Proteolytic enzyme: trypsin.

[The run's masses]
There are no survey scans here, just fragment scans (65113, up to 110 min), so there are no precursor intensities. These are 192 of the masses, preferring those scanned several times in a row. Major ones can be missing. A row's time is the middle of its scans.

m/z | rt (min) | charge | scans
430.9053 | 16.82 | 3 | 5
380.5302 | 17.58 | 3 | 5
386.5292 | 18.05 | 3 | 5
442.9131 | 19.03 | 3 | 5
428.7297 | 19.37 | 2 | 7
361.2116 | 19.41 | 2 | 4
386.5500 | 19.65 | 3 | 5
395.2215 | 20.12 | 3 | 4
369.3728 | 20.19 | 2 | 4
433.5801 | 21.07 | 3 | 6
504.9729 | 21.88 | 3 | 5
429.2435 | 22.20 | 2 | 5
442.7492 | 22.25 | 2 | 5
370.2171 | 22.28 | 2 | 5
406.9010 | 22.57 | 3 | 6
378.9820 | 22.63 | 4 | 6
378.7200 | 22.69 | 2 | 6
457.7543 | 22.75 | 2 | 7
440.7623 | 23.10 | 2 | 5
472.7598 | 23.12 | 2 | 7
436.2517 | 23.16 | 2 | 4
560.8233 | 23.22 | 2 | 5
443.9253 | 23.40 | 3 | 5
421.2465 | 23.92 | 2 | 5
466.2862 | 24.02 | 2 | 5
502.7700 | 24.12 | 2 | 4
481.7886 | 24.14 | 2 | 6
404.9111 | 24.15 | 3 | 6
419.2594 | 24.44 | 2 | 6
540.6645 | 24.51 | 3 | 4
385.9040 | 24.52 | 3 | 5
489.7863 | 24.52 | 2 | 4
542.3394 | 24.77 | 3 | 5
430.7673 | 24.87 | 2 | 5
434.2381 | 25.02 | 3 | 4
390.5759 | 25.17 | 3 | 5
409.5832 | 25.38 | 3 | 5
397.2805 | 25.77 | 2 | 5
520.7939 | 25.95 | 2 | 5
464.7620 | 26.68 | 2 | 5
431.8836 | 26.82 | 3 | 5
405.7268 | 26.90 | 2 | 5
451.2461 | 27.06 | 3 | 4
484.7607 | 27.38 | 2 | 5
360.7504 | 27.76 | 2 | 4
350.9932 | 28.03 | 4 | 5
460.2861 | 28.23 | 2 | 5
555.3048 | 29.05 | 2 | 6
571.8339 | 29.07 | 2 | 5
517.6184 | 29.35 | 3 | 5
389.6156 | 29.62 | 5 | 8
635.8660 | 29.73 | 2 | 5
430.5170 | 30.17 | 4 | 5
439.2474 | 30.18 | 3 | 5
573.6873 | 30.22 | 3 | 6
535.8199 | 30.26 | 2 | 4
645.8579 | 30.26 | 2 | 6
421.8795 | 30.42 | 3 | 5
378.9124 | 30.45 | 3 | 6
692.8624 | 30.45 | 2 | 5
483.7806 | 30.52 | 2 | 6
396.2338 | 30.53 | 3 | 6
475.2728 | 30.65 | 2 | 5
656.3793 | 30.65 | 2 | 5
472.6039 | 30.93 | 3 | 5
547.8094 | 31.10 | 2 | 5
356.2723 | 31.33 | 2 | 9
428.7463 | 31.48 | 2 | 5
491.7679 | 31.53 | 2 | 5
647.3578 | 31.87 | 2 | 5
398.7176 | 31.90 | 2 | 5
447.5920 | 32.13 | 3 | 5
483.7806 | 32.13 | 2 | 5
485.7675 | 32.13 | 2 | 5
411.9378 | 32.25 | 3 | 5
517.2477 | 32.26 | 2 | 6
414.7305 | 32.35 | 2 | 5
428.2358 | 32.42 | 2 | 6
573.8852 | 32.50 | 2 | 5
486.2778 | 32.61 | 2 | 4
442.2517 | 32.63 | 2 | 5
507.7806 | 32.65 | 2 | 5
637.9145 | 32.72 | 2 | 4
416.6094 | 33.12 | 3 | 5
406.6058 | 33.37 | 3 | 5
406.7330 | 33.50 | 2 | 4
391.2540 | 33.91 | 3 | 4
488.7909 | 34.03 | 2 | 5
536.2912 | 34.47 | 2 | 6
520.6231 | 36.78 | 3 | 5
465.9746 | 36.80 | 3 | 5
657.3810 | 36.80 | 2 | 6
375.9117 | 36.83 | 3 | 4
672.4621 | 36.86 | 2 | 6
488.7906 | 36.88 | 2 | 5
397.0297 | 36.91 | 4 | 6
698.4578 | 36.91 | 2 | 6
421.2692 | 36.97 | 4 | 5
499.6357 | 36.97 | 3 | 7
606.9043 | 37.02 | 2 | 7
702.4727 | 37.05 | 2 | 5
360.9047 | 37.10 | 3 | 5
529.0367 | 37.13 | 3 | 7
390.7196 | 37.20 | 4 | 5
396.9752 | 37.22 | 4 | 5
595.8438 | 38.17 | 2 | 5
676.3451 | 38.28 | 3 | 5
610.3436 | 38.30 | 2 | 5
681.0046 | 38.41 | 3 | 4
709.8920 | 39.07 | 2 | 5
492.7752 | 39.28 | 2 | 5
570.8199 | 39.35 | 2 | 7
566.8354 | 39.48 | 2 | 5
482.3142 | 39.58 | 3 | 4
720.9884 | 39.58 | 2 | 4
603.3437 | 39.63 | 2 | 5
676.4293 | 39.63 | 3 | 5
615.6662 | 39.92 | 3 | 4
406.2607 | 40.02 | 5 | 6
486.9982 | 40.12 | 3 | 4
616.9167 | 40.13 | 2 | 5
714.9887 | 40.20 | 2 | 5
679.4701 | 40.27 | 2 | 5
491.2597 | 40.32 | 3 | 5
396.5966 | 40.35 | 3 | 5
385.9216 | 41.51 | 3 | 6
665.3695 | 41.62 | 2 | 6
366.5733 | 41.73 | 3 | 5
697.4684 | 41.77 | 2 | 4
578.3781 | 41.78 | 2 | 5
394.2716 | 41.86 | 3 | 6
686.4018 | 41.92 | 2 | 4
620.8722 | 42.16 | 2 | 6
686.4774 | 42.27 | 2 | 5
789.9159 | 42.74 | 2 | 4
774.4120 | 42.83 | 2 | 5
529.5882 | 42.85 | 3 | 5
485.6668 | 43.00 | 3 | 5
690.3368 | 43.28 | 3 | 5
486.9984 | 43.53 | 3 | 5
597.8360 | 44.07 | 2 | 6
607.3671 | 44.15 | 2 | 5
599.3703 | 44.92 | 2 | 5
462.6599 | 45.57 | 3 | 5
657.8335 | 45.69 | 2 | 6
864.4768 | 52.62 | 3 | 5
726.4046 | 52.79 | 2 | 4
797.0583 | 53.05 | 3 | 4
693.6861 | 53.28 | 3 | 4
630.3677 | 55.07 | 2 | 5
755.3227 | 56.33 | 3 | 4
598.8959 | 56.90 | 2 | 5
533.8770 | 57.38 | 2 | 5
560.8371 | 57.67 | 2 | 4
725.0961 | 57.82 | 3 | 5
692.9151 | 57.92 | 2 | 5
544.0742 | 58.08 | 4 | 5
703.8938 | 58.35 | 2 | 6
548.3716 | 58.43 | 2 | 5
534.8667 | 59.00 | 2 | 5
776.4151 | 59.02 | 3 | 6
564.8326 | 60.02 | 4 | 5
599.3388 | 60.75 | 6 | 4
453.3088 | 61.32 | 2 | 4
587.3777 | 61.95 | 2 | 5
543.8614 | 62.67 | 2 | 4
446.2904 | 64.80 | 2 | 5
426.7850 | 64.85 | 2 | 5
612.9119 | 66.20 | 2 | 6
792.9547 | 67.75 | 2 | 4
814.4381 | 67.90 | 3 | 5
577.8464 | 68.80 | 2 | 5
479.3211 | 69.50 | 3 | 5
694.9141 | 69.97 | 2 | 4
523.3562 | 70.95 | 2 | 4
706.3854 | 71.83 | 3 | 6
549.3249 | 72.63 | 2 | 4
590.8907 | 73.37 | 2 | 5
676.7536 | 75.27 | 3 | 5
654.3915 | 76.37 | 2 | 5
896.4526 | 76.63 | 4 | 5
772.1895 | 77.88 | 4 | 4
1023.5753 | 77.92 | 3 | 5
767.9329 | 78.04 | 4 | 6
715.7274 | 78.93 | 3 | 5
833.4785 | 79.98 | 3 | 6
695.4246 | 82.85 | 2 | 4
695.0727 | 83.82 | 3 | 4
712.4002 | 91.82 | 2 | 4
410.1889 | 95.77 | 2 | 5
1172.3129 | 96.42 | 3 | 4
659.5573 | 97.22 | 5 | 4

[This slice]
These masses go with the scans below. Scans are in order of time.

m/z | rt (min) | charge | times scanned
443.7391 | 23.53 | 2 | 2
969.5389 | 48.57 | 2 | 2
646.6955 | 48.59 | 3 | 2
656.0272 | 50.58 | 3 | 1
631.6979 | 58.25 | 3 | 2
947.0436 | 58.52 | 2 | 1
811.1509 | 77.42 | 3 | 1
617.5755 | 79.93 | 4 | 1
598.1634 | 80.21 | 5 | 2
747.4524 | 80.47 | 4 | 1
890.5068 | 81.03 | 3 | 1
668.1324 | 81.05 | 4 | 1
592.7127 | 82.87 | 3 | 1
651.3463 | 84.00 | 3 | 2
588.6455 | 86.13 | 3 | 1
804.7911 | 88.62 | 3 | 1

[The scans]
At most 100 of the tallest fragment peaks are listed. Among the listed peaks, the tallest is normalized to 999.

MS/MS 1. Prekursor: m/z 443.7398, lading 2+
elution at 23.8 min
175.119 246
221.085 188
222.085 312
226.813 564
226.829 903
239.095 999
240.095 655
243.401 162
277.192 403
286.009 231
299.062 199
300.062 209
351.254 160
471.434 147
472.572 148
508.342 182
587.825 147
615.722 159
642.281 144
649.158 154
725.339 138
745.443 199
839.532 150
Best candidate: unidentified

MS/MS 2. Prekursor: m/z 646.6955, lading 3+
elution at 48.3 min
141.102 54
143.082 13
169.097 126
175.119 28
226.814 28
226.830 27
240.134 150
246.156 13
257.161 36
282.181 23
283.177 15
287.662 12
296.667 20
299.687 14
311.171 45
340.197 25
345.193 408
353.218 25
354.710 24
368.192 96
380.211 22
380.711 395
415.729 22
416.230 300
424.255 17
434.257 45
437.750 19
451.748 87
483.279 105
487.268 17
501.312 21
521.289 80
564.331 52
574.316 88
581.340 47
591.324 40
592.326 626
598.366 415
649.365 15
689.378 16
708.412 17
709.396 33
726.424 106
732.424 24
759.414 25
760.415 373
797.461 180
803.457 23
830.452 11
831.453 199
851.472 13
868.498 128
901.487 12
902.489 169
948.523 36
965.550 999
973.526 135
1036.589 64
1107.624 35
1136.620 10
Best candidate: [TMTpro]-ESAPAAAAPAAQPALAAR, almost certain, 99%
Peak identities: 175.119 is y1; 246.156 is y2; 501.312 is y5; 598.366 is y6; 299.687 is y6^2; 726.424 is y7; 797.461 is y8; 868.498 is y9; 965.550 is y10; 483.279 is y10^2; 1036.589 is y11; 1107.624 is y12; 709.396 is y16^2; 434.257 is b1; 521.289 is b2; 592.326 is b3; 689.378 is b4; 760.415 is b5; 831.453 is b6; 902.489 is b7; 973.526 is b8; 581.340 is y6-NH3; 851.472 is y9-NH3; 948.523 is y10-NH3; 574.316 is b3-H2O; 564.331 is a3; 732.424 is a5; 803.457 is a6; 141.102 is internal AP-CO; 143.082 is internal AA; 169.097 is internal AP; 240.134 is internal APA; 282.181 is internal PAL; 311.171 is internal APAA; 353.218 is internal PALA; 368.192 is internal PAAQ; 424.255 is internal PALAA

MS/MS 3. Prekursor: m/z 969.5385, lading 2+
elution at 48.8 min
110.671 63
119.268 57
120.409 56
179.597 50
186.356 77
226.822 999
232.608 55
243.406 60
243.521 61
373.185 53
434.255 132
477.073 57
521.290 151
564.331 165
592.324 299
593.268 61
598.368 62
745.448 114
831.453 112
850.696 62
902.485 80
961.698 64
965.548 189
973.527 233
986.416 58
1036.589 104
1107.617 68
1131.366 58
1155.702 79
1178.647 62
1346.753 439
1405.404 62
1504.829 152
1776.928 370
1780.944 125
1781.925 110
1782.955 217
The same neutral mass as scan 2, in a different charge state and at about the same time. Shared peaks include that scan's b3, b6, b7, b8, y6, y10, y11 and y12.
Best candidate: [TMTpro]-ESAPAAAAPAAQPALAAR, highly likely, 90%
Peak identities: 598.368 is y6; 965.548 is y10; 1036.589 is y11; 1107.617 is y12; 1178.647 is y13; 1346.753 is y15; 1504.829 is y17; 434.255 is b1; 521.290 is b2; 592.324 is b3; 831.453 is b6; 902.485 is b7; 973.527 is b8; 564.331 is a3

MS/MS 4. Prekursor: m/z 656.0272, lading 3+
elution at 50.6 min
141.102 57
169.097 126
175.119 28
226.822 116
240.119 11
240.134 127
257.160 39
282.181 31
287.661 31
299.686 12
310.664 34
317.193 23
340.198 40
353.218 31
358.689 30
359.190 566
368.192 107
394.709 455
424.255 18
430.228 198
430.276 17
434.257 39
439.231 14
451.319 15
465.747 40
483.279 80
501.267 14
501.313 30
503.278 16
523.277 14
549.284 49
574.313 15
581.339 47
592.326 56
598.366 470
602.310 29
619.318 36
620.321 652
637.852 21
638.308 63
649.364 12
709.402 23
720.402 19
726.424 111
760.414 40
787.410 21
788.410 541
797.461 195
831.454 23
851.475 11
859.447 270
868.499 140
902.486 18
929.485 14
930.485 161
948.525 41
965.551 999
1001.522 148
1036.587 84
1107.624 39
Against scan 2, the neutral mass is about 28.00 Da heavier. Recurring here: scan 2's y7, y8, y9, y10, y10^2, y11, y12 and y16^2. Shifted by that mass: scan 2's b2 to 549.284, b3 to 620.321, b5 to 788.410, b6 to 859.447, b7 to 930.485.
Best candidate: [TMTpro]-ES[Formyl]APAAAAPAAQPALAAR, highly likely, 85%
Peak identities: 175.119 is y1; 317.193 is y3; 430.276 is y4; 501.313 is y5; 598.366 is y6; 299.686 is y6^2; 726.424 is y7; 797.461 is y8; 868.499 is y9; 965.551 is y10; 483.279 is y10^2; 1036.587 is y11; 1107.624 is y12; 709.402 is y16^2; 434.257 is b1; 549.284 is b2; 620.321 is b3; 788.410 is b5; 859.447 is b6; 930.485 is b7; 1001.522 is b8; 581.339 is y6-NH3; 851.475 is y9-NH3; 948.525 is y10-NH3; 602.310 is b3-H2O; 592.326 is a3; 760.414 is a5; 831.454 is a6; 902.486 is a7; 141.102 is internal AP-CO; 169.097 is internal AP; 240.134 is internal APA; 282.181 is internal PAL; 353.218 is internal PALA; 368.192 is internal PAAQ; 424.255 is internal PALAA

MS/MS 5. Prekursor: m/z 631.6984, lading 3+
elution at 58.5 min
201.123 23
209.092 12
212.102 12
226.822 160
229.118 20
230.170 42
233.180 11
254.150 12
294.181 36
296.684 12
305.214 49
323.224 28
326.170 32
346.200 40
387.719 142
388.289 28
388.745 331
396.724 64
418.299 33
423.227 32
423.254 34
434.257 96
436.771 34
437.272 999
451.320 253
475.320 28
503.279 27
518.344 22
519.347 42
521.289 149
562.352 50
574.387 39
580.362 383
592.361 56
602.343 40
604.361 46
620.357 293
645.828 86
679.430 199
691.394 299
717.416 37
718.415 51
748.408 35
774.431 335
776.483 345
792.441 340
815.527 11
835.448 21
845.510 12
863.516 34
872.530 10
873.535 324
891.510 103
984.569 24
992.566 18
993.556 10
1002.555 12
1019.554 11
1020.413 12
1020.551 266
Best candidate: [TMTpro]-ESVATVEPPVEK[TMTpro], almost certain, 99%
Peak identities: 451.320 is y1; 580.362 is y2; 679.430 is y3; 776.483 is y4; 388.745 is y4^2; 873.535 is y5; 437.272 is y5^2; 434.257 is b1; 521.289 is b2; 620.357 is b3; 691.394 is b4; 792.441 is b5; 891.510 is b6; 1020.551 is b7; 562.352 is y2-H2O; 984.569 is y6-H2O; 503.279 is b2-H2O; 602.343 is b3-H2O; 774.431 is b5-H2O; 592.361 is a3; 863.516 is a6; 201.123 is internal TV; 229.118 is internal VE; 294.181 is internal PPV; 326.170 is internal VEP; 305.214 is whole tag

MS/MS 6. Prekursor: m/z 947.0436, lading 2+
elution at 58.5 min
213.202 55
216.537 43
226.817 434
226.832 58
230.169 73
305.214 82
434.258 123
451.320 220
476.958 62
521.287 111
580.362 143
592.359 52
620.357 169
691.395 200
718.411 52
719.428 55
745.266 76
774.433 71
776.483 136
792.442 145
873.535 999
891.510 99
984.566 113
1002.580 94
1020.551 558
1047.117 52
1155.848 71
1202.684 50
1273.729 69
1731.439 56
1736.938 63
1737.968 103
The same neutral mass as scan 5, at another charge and at about the same time. The peaks in common include that scan's b4, b5, b6, b7, y1, y2, y4 and y5.
Best candidate: [TMTpro]-ESVATVEPPVEK[TMTpro], almost certain, 99%
Peak identities: 451.320 is y1; 580.362 is y2; 776.483 is y4; 873.535 is y5; 1002.580 is y6; 1202.684 is y8; 1273.729 is y9; 434.258 is b1; 521.287 is b2; 620.357 is b3; 691.395 is b4; 792.442 is b5; 891.510 is b6; 1020.551 is b7; 984.566 is y6-H2O; 774.433 is b5-H2O; 592.359 is a3; 305.214 is whole tag

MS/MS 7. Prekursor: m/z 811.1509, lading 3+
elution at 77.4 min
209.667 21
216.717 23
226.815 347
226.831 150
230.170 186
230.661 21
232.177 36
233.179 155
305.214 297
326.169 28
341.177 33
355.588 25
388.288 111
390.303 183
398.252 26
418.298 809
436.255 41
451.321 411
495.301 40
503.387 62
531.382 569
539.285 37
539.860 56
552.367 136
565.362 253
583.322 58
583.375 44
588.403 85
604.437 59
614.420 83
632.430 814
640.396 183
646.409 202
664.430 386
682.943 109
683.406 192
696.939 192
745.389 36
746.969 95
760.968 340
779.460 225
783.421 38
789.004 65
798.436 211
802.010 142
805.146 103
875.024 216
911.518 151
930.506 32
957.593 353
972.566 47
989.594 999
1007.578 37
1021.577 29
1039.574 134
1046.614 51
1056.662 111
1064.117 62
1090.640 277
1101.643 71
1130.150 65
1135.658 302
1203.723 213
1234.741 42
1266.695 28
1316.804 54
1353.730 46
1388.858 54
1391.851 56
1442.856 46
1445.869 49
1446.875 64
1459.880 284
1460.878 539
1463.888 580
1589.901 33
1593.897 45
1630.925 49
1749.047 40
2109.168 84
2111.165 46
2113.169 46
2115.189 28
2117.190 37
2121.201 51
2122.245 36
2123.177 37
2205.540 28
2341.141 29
Best candidate: [TMTpro]-LLDK[TMTpro]SNLQLDMTK[TMTpro], almost certain, 99%
Peak identities: 451.321 is y1; 552.367 is y2; 683.406 is y3; 798.436 is y4; 911.518 is y5; 1039.574 is y6; 1266.695 is y8; 1353.730 is y9; 1007.578 is y12^2; 418.298 is b1; 531.382 is b2; 646.409 is b3; 539.860 is b4^2; 583.375 is b5^2; 640.396 is b6^2; 696.939 is b7^2; 760.968 is b8^2; 1749.047 is b10; 875.024 is b10^2; 390.303 is a1; 503.387 is a2; 805.146 is parent-H2O^3; 305.214 is whole tag
Probable second peptide in the scan: [TMTpro]-LLTPIDVNK[TMTpro], 2+, precursor 811.01. Ions: 565.362 is y2; 632.430 is b3; 664.430 is y3; 779.460 is y4; 957.593 is b6; 989.594 is y6; 1056.662 is b7; 1090.640 is y7; 1203.723 is y8

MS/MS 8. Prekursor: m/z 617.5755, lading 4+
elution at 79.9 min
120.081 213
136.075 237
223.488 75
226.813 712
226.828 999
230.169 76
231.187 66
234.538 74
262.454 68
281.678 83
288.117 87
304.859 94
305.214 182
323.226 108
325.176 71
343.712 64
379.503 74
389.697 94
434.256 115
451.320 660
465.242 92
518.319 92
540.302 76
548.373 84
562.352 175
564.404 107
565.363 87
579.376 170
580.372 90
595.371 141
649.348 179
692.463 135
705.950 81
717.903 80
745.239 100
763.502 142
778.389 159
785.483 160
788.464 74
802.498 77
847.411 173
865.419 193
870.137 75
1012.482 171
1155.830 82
Best candidate: [TMTpro]-ESQESFYTDAELALQK[TMTpro], almost certain, 99%
Peak identities: 451.320 is y1; 579.376 is y2; 692.463 is y3; 763.502 is y4; 434.256 is b1; 649.348 is b3; 778.389 is b4; 865.419 is b5; 1012.482 is b6; 562.352 is y2-NH3; 281.678 is y2-NH3^2; 847.411 is b5-H2O; 288.117 is internal TDA; 120.081 is immonium F; 136.075 is immonium Y; 305.214 is whole tag

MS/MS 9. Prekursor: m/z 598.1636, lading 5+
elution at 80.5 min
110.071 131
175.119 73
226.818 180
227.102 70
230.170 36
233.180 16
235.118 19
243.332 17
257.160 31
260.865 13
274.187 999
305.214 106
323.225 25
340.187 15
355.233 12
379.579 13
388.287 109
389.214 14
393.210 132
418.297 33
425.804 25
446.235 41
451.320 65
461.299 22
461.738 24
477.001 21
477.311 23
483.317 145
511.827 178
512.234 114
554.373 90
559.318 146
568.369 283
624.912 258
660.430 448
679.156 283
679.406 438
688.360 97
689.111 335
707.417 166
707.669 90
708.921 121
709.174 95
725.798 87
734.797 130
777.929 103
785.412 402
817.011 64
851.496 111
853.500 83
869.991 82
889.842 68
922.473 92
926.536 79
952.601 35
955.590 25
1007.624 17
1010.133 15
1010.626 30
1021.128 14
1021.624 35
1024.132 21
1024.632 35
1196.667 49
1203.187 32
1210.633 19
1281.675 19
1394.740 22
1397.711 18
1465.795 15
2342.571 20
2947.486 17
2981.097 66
Best candidate: [TMTpro]-LK[TMTpro]DGLLAIAEK[TMTpro]HPEIGDVR, almost certain, 99%
Peak identities: 175.119 is y1; 274.187 is y2; 389.214 is y3; 446.235 is y4; 559.318 is y5; 688.360 is y6; 785.412 is y7; 393.210 is y7^2; 922.473 is y8; 461.738 is y8^2; 777.929 is y11^2; 869.991 is y13^2; 926.536 is y14^2; 418.297 is b1; 425.804 is b2^2; 483.317 is b3^2; 511.827 is b4^2; 568.369 is b5^2; 624.912 is b6^2; 660.430 is b7^2; 817.011 is b10^2; 689.111 is b11^3; 734.797 is b12^3; 257.160 is y2-NH3; 1465.795 is y10-H2O; 227.102 is internal PE; 235.118 is internal HP; 340.187 is internal PEI; 355.233 is internal GLLA; 512.234 is internal PEIGD; 110.071 is immonium H; 305.214 is whole tag

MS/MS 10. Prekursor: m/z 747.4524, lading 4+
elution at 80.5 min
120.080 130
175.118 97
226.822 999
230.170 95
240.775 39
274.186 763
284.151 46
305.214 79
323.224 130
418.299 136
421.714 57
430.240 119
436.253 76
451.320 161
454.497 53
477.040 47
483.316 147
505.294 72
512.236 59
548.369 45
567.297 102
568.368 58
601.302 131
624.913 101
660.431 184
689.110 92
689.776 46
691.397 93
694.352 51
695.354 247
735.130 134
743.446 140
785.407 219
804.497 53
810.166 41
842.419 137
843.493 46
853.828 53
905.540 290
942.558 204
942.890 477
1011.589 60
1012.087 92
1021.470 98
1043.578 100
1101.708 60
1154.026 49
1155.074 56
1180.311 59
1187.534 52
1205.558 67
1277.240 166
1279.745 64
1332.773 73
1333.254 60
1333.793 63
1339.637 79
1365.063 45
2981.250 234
The same neutral mass as scan 9, at another charge and at about the same time. Shared peaks include scan 9's b3^2, b5^2, b6^2, b7^2, b11^3, y1, y2 and y7.
Best candidate: [TMTpro]-LK[TMTpro]DGLLAIAEK[TMTpro]HPEIGDVR, almost certain, 99%
Peak identities: 175.118 is y1; 274.186 is y2; 785.407 is y7; 1011.589 is y16^2; 418.299 is b1; 483.316 is b3^2; 568.368 is b5^2; 624.913 is b6^2; 660.431 is b7^2; 689.110 is b11^3; 1101.708 is b12^2; 810.166 is b14^3; 512.236 is internal PEIGD; 305.214 is whole tag; 1012.087 is y16^2 iso1
Probable second peptide in the scan: [TMTpro]-MMQFMTM[Oxidation]DGTFGNPASR, 3+, precursor 748.01. Ions: 430.240 is y4; 567.297 is b2; 601.302 is y6; 695.354 is b3; 842.419 is b4; 1021.470 is y10

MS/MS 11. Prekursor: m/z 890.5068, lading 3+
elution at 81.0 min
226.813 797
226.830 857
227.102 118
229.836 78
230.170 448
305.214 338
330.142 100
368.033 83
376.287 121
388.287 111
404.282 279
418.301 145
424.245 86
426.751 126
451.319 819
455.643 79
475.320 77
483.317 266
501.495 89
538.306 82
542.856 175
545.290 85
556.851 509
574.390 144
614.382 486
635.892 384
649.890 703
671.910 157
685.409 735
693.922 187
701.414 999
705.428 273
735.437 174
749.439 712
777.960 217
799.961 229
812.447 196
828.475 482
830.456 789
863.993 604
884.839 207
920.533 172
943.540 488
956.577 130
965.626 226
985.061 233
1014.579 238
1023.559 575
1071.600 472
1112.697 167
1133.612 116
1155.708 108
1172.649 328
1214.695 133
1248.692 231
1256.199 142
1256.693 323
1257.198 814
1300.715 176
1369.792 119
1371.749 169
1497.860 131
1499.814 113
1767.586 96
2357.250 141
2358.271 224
Best candidate: [TMTpro]-VK[TMTpro]EFWAQTGALESYK[TMTpro], almost certain, 99%
Peak identities: 451.319 is y1; 614.382 is y2; 701.414 is y3; 830.456 is y4; 943.540 is y5; 1014.579 is y6; 1071.600 is y7; 1172.649 is y8; 1300.715 is y9; 1371.749 is y10; 1133.612 is y14^2; 404.282 is b1; 965.626 is b3; 483.317 is b3^2; 1112.697 is b4; 556.851 is b4^2; 649.890 is b5^2; 685.409 is b6^2; 1497.860 is b7; 749.439 is b7^2; 799.961 is b8^2; 828.475 is b9^2; 863.993 is b10^2; 920.533 is b11^2; 985.061 is b12^2; 812.447 is y4-H2O; 376.287 is a1; 884.839 is parent-NH3^3; 305.214 is whole tag

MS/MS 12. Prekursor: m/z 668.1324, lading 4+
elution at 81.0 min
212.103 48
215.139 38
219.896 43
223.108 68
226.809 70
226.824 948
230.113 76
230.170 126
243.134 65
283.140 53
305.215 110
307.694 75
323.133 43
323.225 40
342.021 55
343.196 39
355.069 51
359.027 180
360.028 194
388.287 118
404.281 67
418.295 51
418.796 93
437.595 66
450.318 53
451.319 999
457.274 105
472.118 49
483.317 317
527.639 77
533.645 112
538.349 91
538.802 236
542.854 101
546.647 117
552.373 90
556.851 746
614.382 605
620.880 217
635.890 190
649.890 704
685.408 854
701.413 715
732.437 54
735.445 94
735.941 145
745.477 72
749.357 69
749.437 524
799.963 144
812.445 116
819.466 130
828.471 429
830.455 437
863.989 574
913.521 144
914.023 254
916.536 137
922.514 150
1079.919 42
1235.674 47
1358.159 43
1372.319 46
The same neutral mass as scan 11, at another charge and at about the same time. The peaks in common include scan 11's b7^2, b8^2, b9^2, b10^2, y1, y2, y3 and y4.
Best candidate: [TMTpro]-VK[TMTpro]EFWAQTGALESYK[TMTpro], almost certain, 99%
Peak identities: 451.319 is y1; 614.382 is y2; 307.694 is y2^2; 701.413 is y3; 830.455 is y4; 404.281 is b1; 418.796 is b2^2; 483.317 is b3^2; 556.851 is b4^2; 649.890 is b5^2; 685.408 is b6^2; 749.437 is b7^2; 799.963 is b8^2; 828.471 is b9^2; 863.989 is b10^2; 812.445 is y4-H2O; 819.466 is b9-H2O^2; 212.103 is internal QT-H2O; 215.139 is internal LE-CO; 230.113 is internal QT; 243.134 is internal LE; 343.196 is internal TGAL; 305.215 is whole tag

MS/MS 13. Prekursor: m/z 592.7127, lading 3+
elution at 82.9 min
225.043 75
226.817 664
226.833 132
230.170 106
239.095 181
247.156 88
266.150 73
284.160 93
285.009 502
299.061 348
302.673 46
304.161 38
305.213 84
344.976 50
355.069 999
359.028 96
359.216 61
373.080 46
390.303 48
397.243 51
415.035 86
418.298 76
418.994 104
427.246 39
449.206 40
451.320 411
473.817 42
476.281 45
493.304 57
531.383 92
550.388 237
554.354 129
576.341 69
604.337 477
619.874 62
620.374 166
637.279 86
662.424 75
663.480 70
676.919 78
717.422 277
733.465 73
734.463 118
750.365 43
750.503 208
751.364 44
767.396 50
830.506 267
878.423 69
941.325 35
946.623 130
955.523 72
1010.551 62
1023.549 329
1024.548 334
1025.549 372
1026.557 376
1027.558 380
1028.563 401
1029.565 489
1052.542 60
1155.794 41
Best candidate: [TMTpro]-GNQLLPVSLVK[TMTpro], almost certain, 99%
Peak identities: 451.320 is y1; 550.388 is y2; 663.480 is y3; 750.503 is y4; 946.623 is y6; 473.817 is y6^2; 476.281 is b2; 604.337 is b3; 717.422 is b4; 830.506 is b5; 576.341 is a3; 266.150 is internal PVS-H2O; 284.160 is internal PVS; 397.243 is internal LPVS; 305.213 is whole tag

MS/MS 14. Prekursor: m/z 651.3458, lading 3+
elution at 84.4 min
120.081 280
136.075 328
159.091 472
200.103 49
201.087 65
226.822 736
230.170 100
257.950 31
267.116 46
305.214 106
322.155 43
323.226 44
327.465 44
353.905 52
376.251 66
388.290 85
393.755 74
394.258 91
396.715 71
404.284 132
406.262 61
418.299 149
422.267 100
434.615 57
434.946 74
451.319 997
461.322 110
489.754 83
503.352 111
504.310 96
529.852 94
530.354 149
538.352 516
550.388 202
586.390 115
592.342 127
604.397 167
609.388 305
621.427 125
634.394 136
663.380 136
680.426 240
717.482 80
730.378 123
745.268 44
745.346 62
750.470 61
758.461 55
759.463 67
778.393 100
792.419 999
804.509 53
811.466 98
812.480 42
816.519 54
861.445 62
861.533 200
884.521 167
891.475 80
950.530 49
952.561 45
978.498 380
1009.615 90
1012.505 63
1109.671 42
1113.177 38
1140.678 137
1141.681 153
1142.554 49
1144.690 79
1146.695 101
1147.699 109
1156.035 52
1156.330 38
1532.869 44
Best candidate: [TMTpro]-TWAEWYMAASK[TMTpro], almost certain, 99%
Peak identities: 451.319 is y1; 538.352 is y2; 609.388 is y3; 680.426 is y4; 811.466 is y5; 406.262 is b1; 592.342 is b2; 663.380 is b3; 792.419 is b4; 978.498 is b5; 201.087 is internal AE; 136.075 is immonium Y; 159.091 is immonium W; 305.214 is whole tag

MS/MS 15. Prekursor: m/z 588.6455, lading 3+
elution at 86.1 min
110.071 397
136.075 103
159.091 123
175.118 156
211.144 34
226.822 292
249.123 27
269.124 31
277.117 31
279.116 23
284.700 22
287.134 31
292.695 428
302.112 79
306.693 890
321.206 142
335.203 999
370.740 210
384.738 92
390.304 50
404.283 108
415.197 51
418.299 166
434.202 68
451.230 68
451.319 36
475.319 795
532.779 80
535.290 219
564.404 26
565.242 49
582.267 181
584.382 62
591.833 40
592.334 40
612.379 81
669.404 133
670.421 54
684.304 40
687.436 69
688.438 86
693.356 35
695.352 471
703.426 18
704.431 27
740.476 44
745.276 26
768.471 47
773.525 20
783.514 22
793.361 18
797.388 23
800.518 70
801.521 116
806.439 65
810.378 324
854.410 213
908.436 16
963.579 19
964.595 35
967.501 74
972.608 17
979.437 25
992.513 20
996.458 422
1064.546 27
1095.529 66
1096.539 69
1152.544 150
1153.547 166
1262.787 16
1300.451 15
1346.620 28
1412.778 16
Best candidate: [TMTpro]-LGHGVWDLMFER, almost certain, 99%
Peak identities: 175.118 is y1; 451.230 is y3; 582.267 is y4; 695.352 is y5; 810.378 is y6; 996.458 is y7; 1095.529 is y8; 1152.544 is y9; 1346.620 is y11; 418.299 is b1; 475.319 is b2; 612.379 is b3; 306.693 is b3^2; 669.404 is b4; 335.203 is b4^2; 768.471 is b5; 384.738 is b5^2; 535.290 is b7^2; 591.833 is b8^2; 287.134 is y2-NH3; 434.202 is y3-NH3; 565.242 is y4-NH3; 793.361 is y6-NH3; 979.437 is y7-NH3; 390.304 is a1; 584.382 is a3; 740.476 is a5; 249.123 is internal FE-CO; 277.117 is internal FE; 279.116 is internal MF; 302.112 is internal WD; 415.197 is internal WDL; 110.071 is immonium H; 159.091 is immonium W; 592.334 is b8^2 iso1; 1096.539 is y8 iso1; 1153.547 is y9 iso1

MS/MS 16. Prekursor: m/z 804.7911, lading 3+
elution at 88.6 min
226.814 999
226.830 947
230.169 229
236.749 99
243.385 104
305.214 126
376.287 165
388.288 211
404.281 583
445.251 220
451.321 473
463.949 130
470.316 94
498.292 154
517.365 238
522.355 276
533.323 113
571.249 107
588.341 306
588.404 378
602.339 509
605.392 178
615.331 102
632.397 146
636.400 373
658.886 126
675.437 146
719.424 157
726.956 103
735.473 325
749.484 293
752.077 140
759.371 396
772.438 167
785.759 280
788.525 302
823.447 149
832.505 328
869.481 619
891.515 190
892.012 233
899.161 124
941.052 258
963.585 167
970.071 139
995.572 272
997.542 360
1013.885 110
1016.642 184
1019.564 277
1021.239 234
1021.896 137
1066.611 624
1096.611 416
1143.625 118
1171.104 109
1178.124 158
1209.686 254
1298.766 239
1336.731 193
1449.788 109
Best candidate: [TMTpro]-EVVSLYAHLVQPVLDAQAR, highly likely, 85%; else [TMTpro]-VEVSLYAHLVQPVLDAQAR, less likely, 10%
The order of two neighbouring residues is in doubt.
Peak identities for the first candidate: 445.251 is y4; 772.438 is y7; 869.481 is y8; 997.542 is y9; 1096.611 is y10; 1209.686 is y11; 533.323 is b2; 632.397 is b3; 719.424 is b4; 832.505 is b5; 995.572 is b6; 1066.611 is b7; 602.339 is b8^2; 658.886 is b9^2; 305.214 is whole tag

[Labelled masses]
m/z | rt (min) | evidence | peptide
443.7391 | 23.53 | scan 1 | unlabelled
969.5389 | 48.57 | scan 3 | [TMTpro]-ESAPAAAAPAAQPALAAR
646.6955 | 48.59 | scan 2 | [TMTpro]-ESAPAAAAPAAQPALAAR
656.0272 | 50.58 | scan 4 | [TMTpro]-ES[Formyl]APAAAAPAAQPALAAR
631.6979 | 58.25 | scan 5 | [TMTpro]-ESVATVEPPVEK[TMTpro]
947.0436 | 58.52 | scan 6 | [TMTpro]-ESVATVEPPVEK[TMTpro]
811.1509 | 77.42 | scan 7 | [TMTpro]-LLDK[TMTpro]SNLQLDMTK[TMTpro]
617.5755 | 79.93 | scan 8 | [TMTpro]-ESQESFYTDAELALQK[TMTpro]
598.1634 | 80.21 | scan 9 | [TMTpro]-LK[TMTpro]DGLLAIAEK[TMTpro]HPEIGDVR
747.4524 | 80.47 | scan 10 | [TMTpro]-LK[TMTpro]DGLLAIAEK[TMTpro]HPEIGDVR
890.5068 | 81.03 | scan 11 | [TMTpro]-VK[TMTpro]EFWAQTGALESYK[TMTpro]
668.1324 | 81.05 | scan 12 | [TMTpro]-VK[TMTpro]EFWAQTGALESYK[TMTpro]
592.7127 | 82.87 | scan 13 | [TMTpro]-GNQLLPVSLVK[TMTpro]
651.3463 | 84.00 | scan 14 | [TMTpro]-TWAEWYMAASK[TMTpro]
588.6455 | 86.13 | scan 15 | [TMTpro]-LGHGVWDLMFER
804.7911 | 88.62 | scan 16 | [TMTpro]-EVVSLYAHLVQPVLDAQAR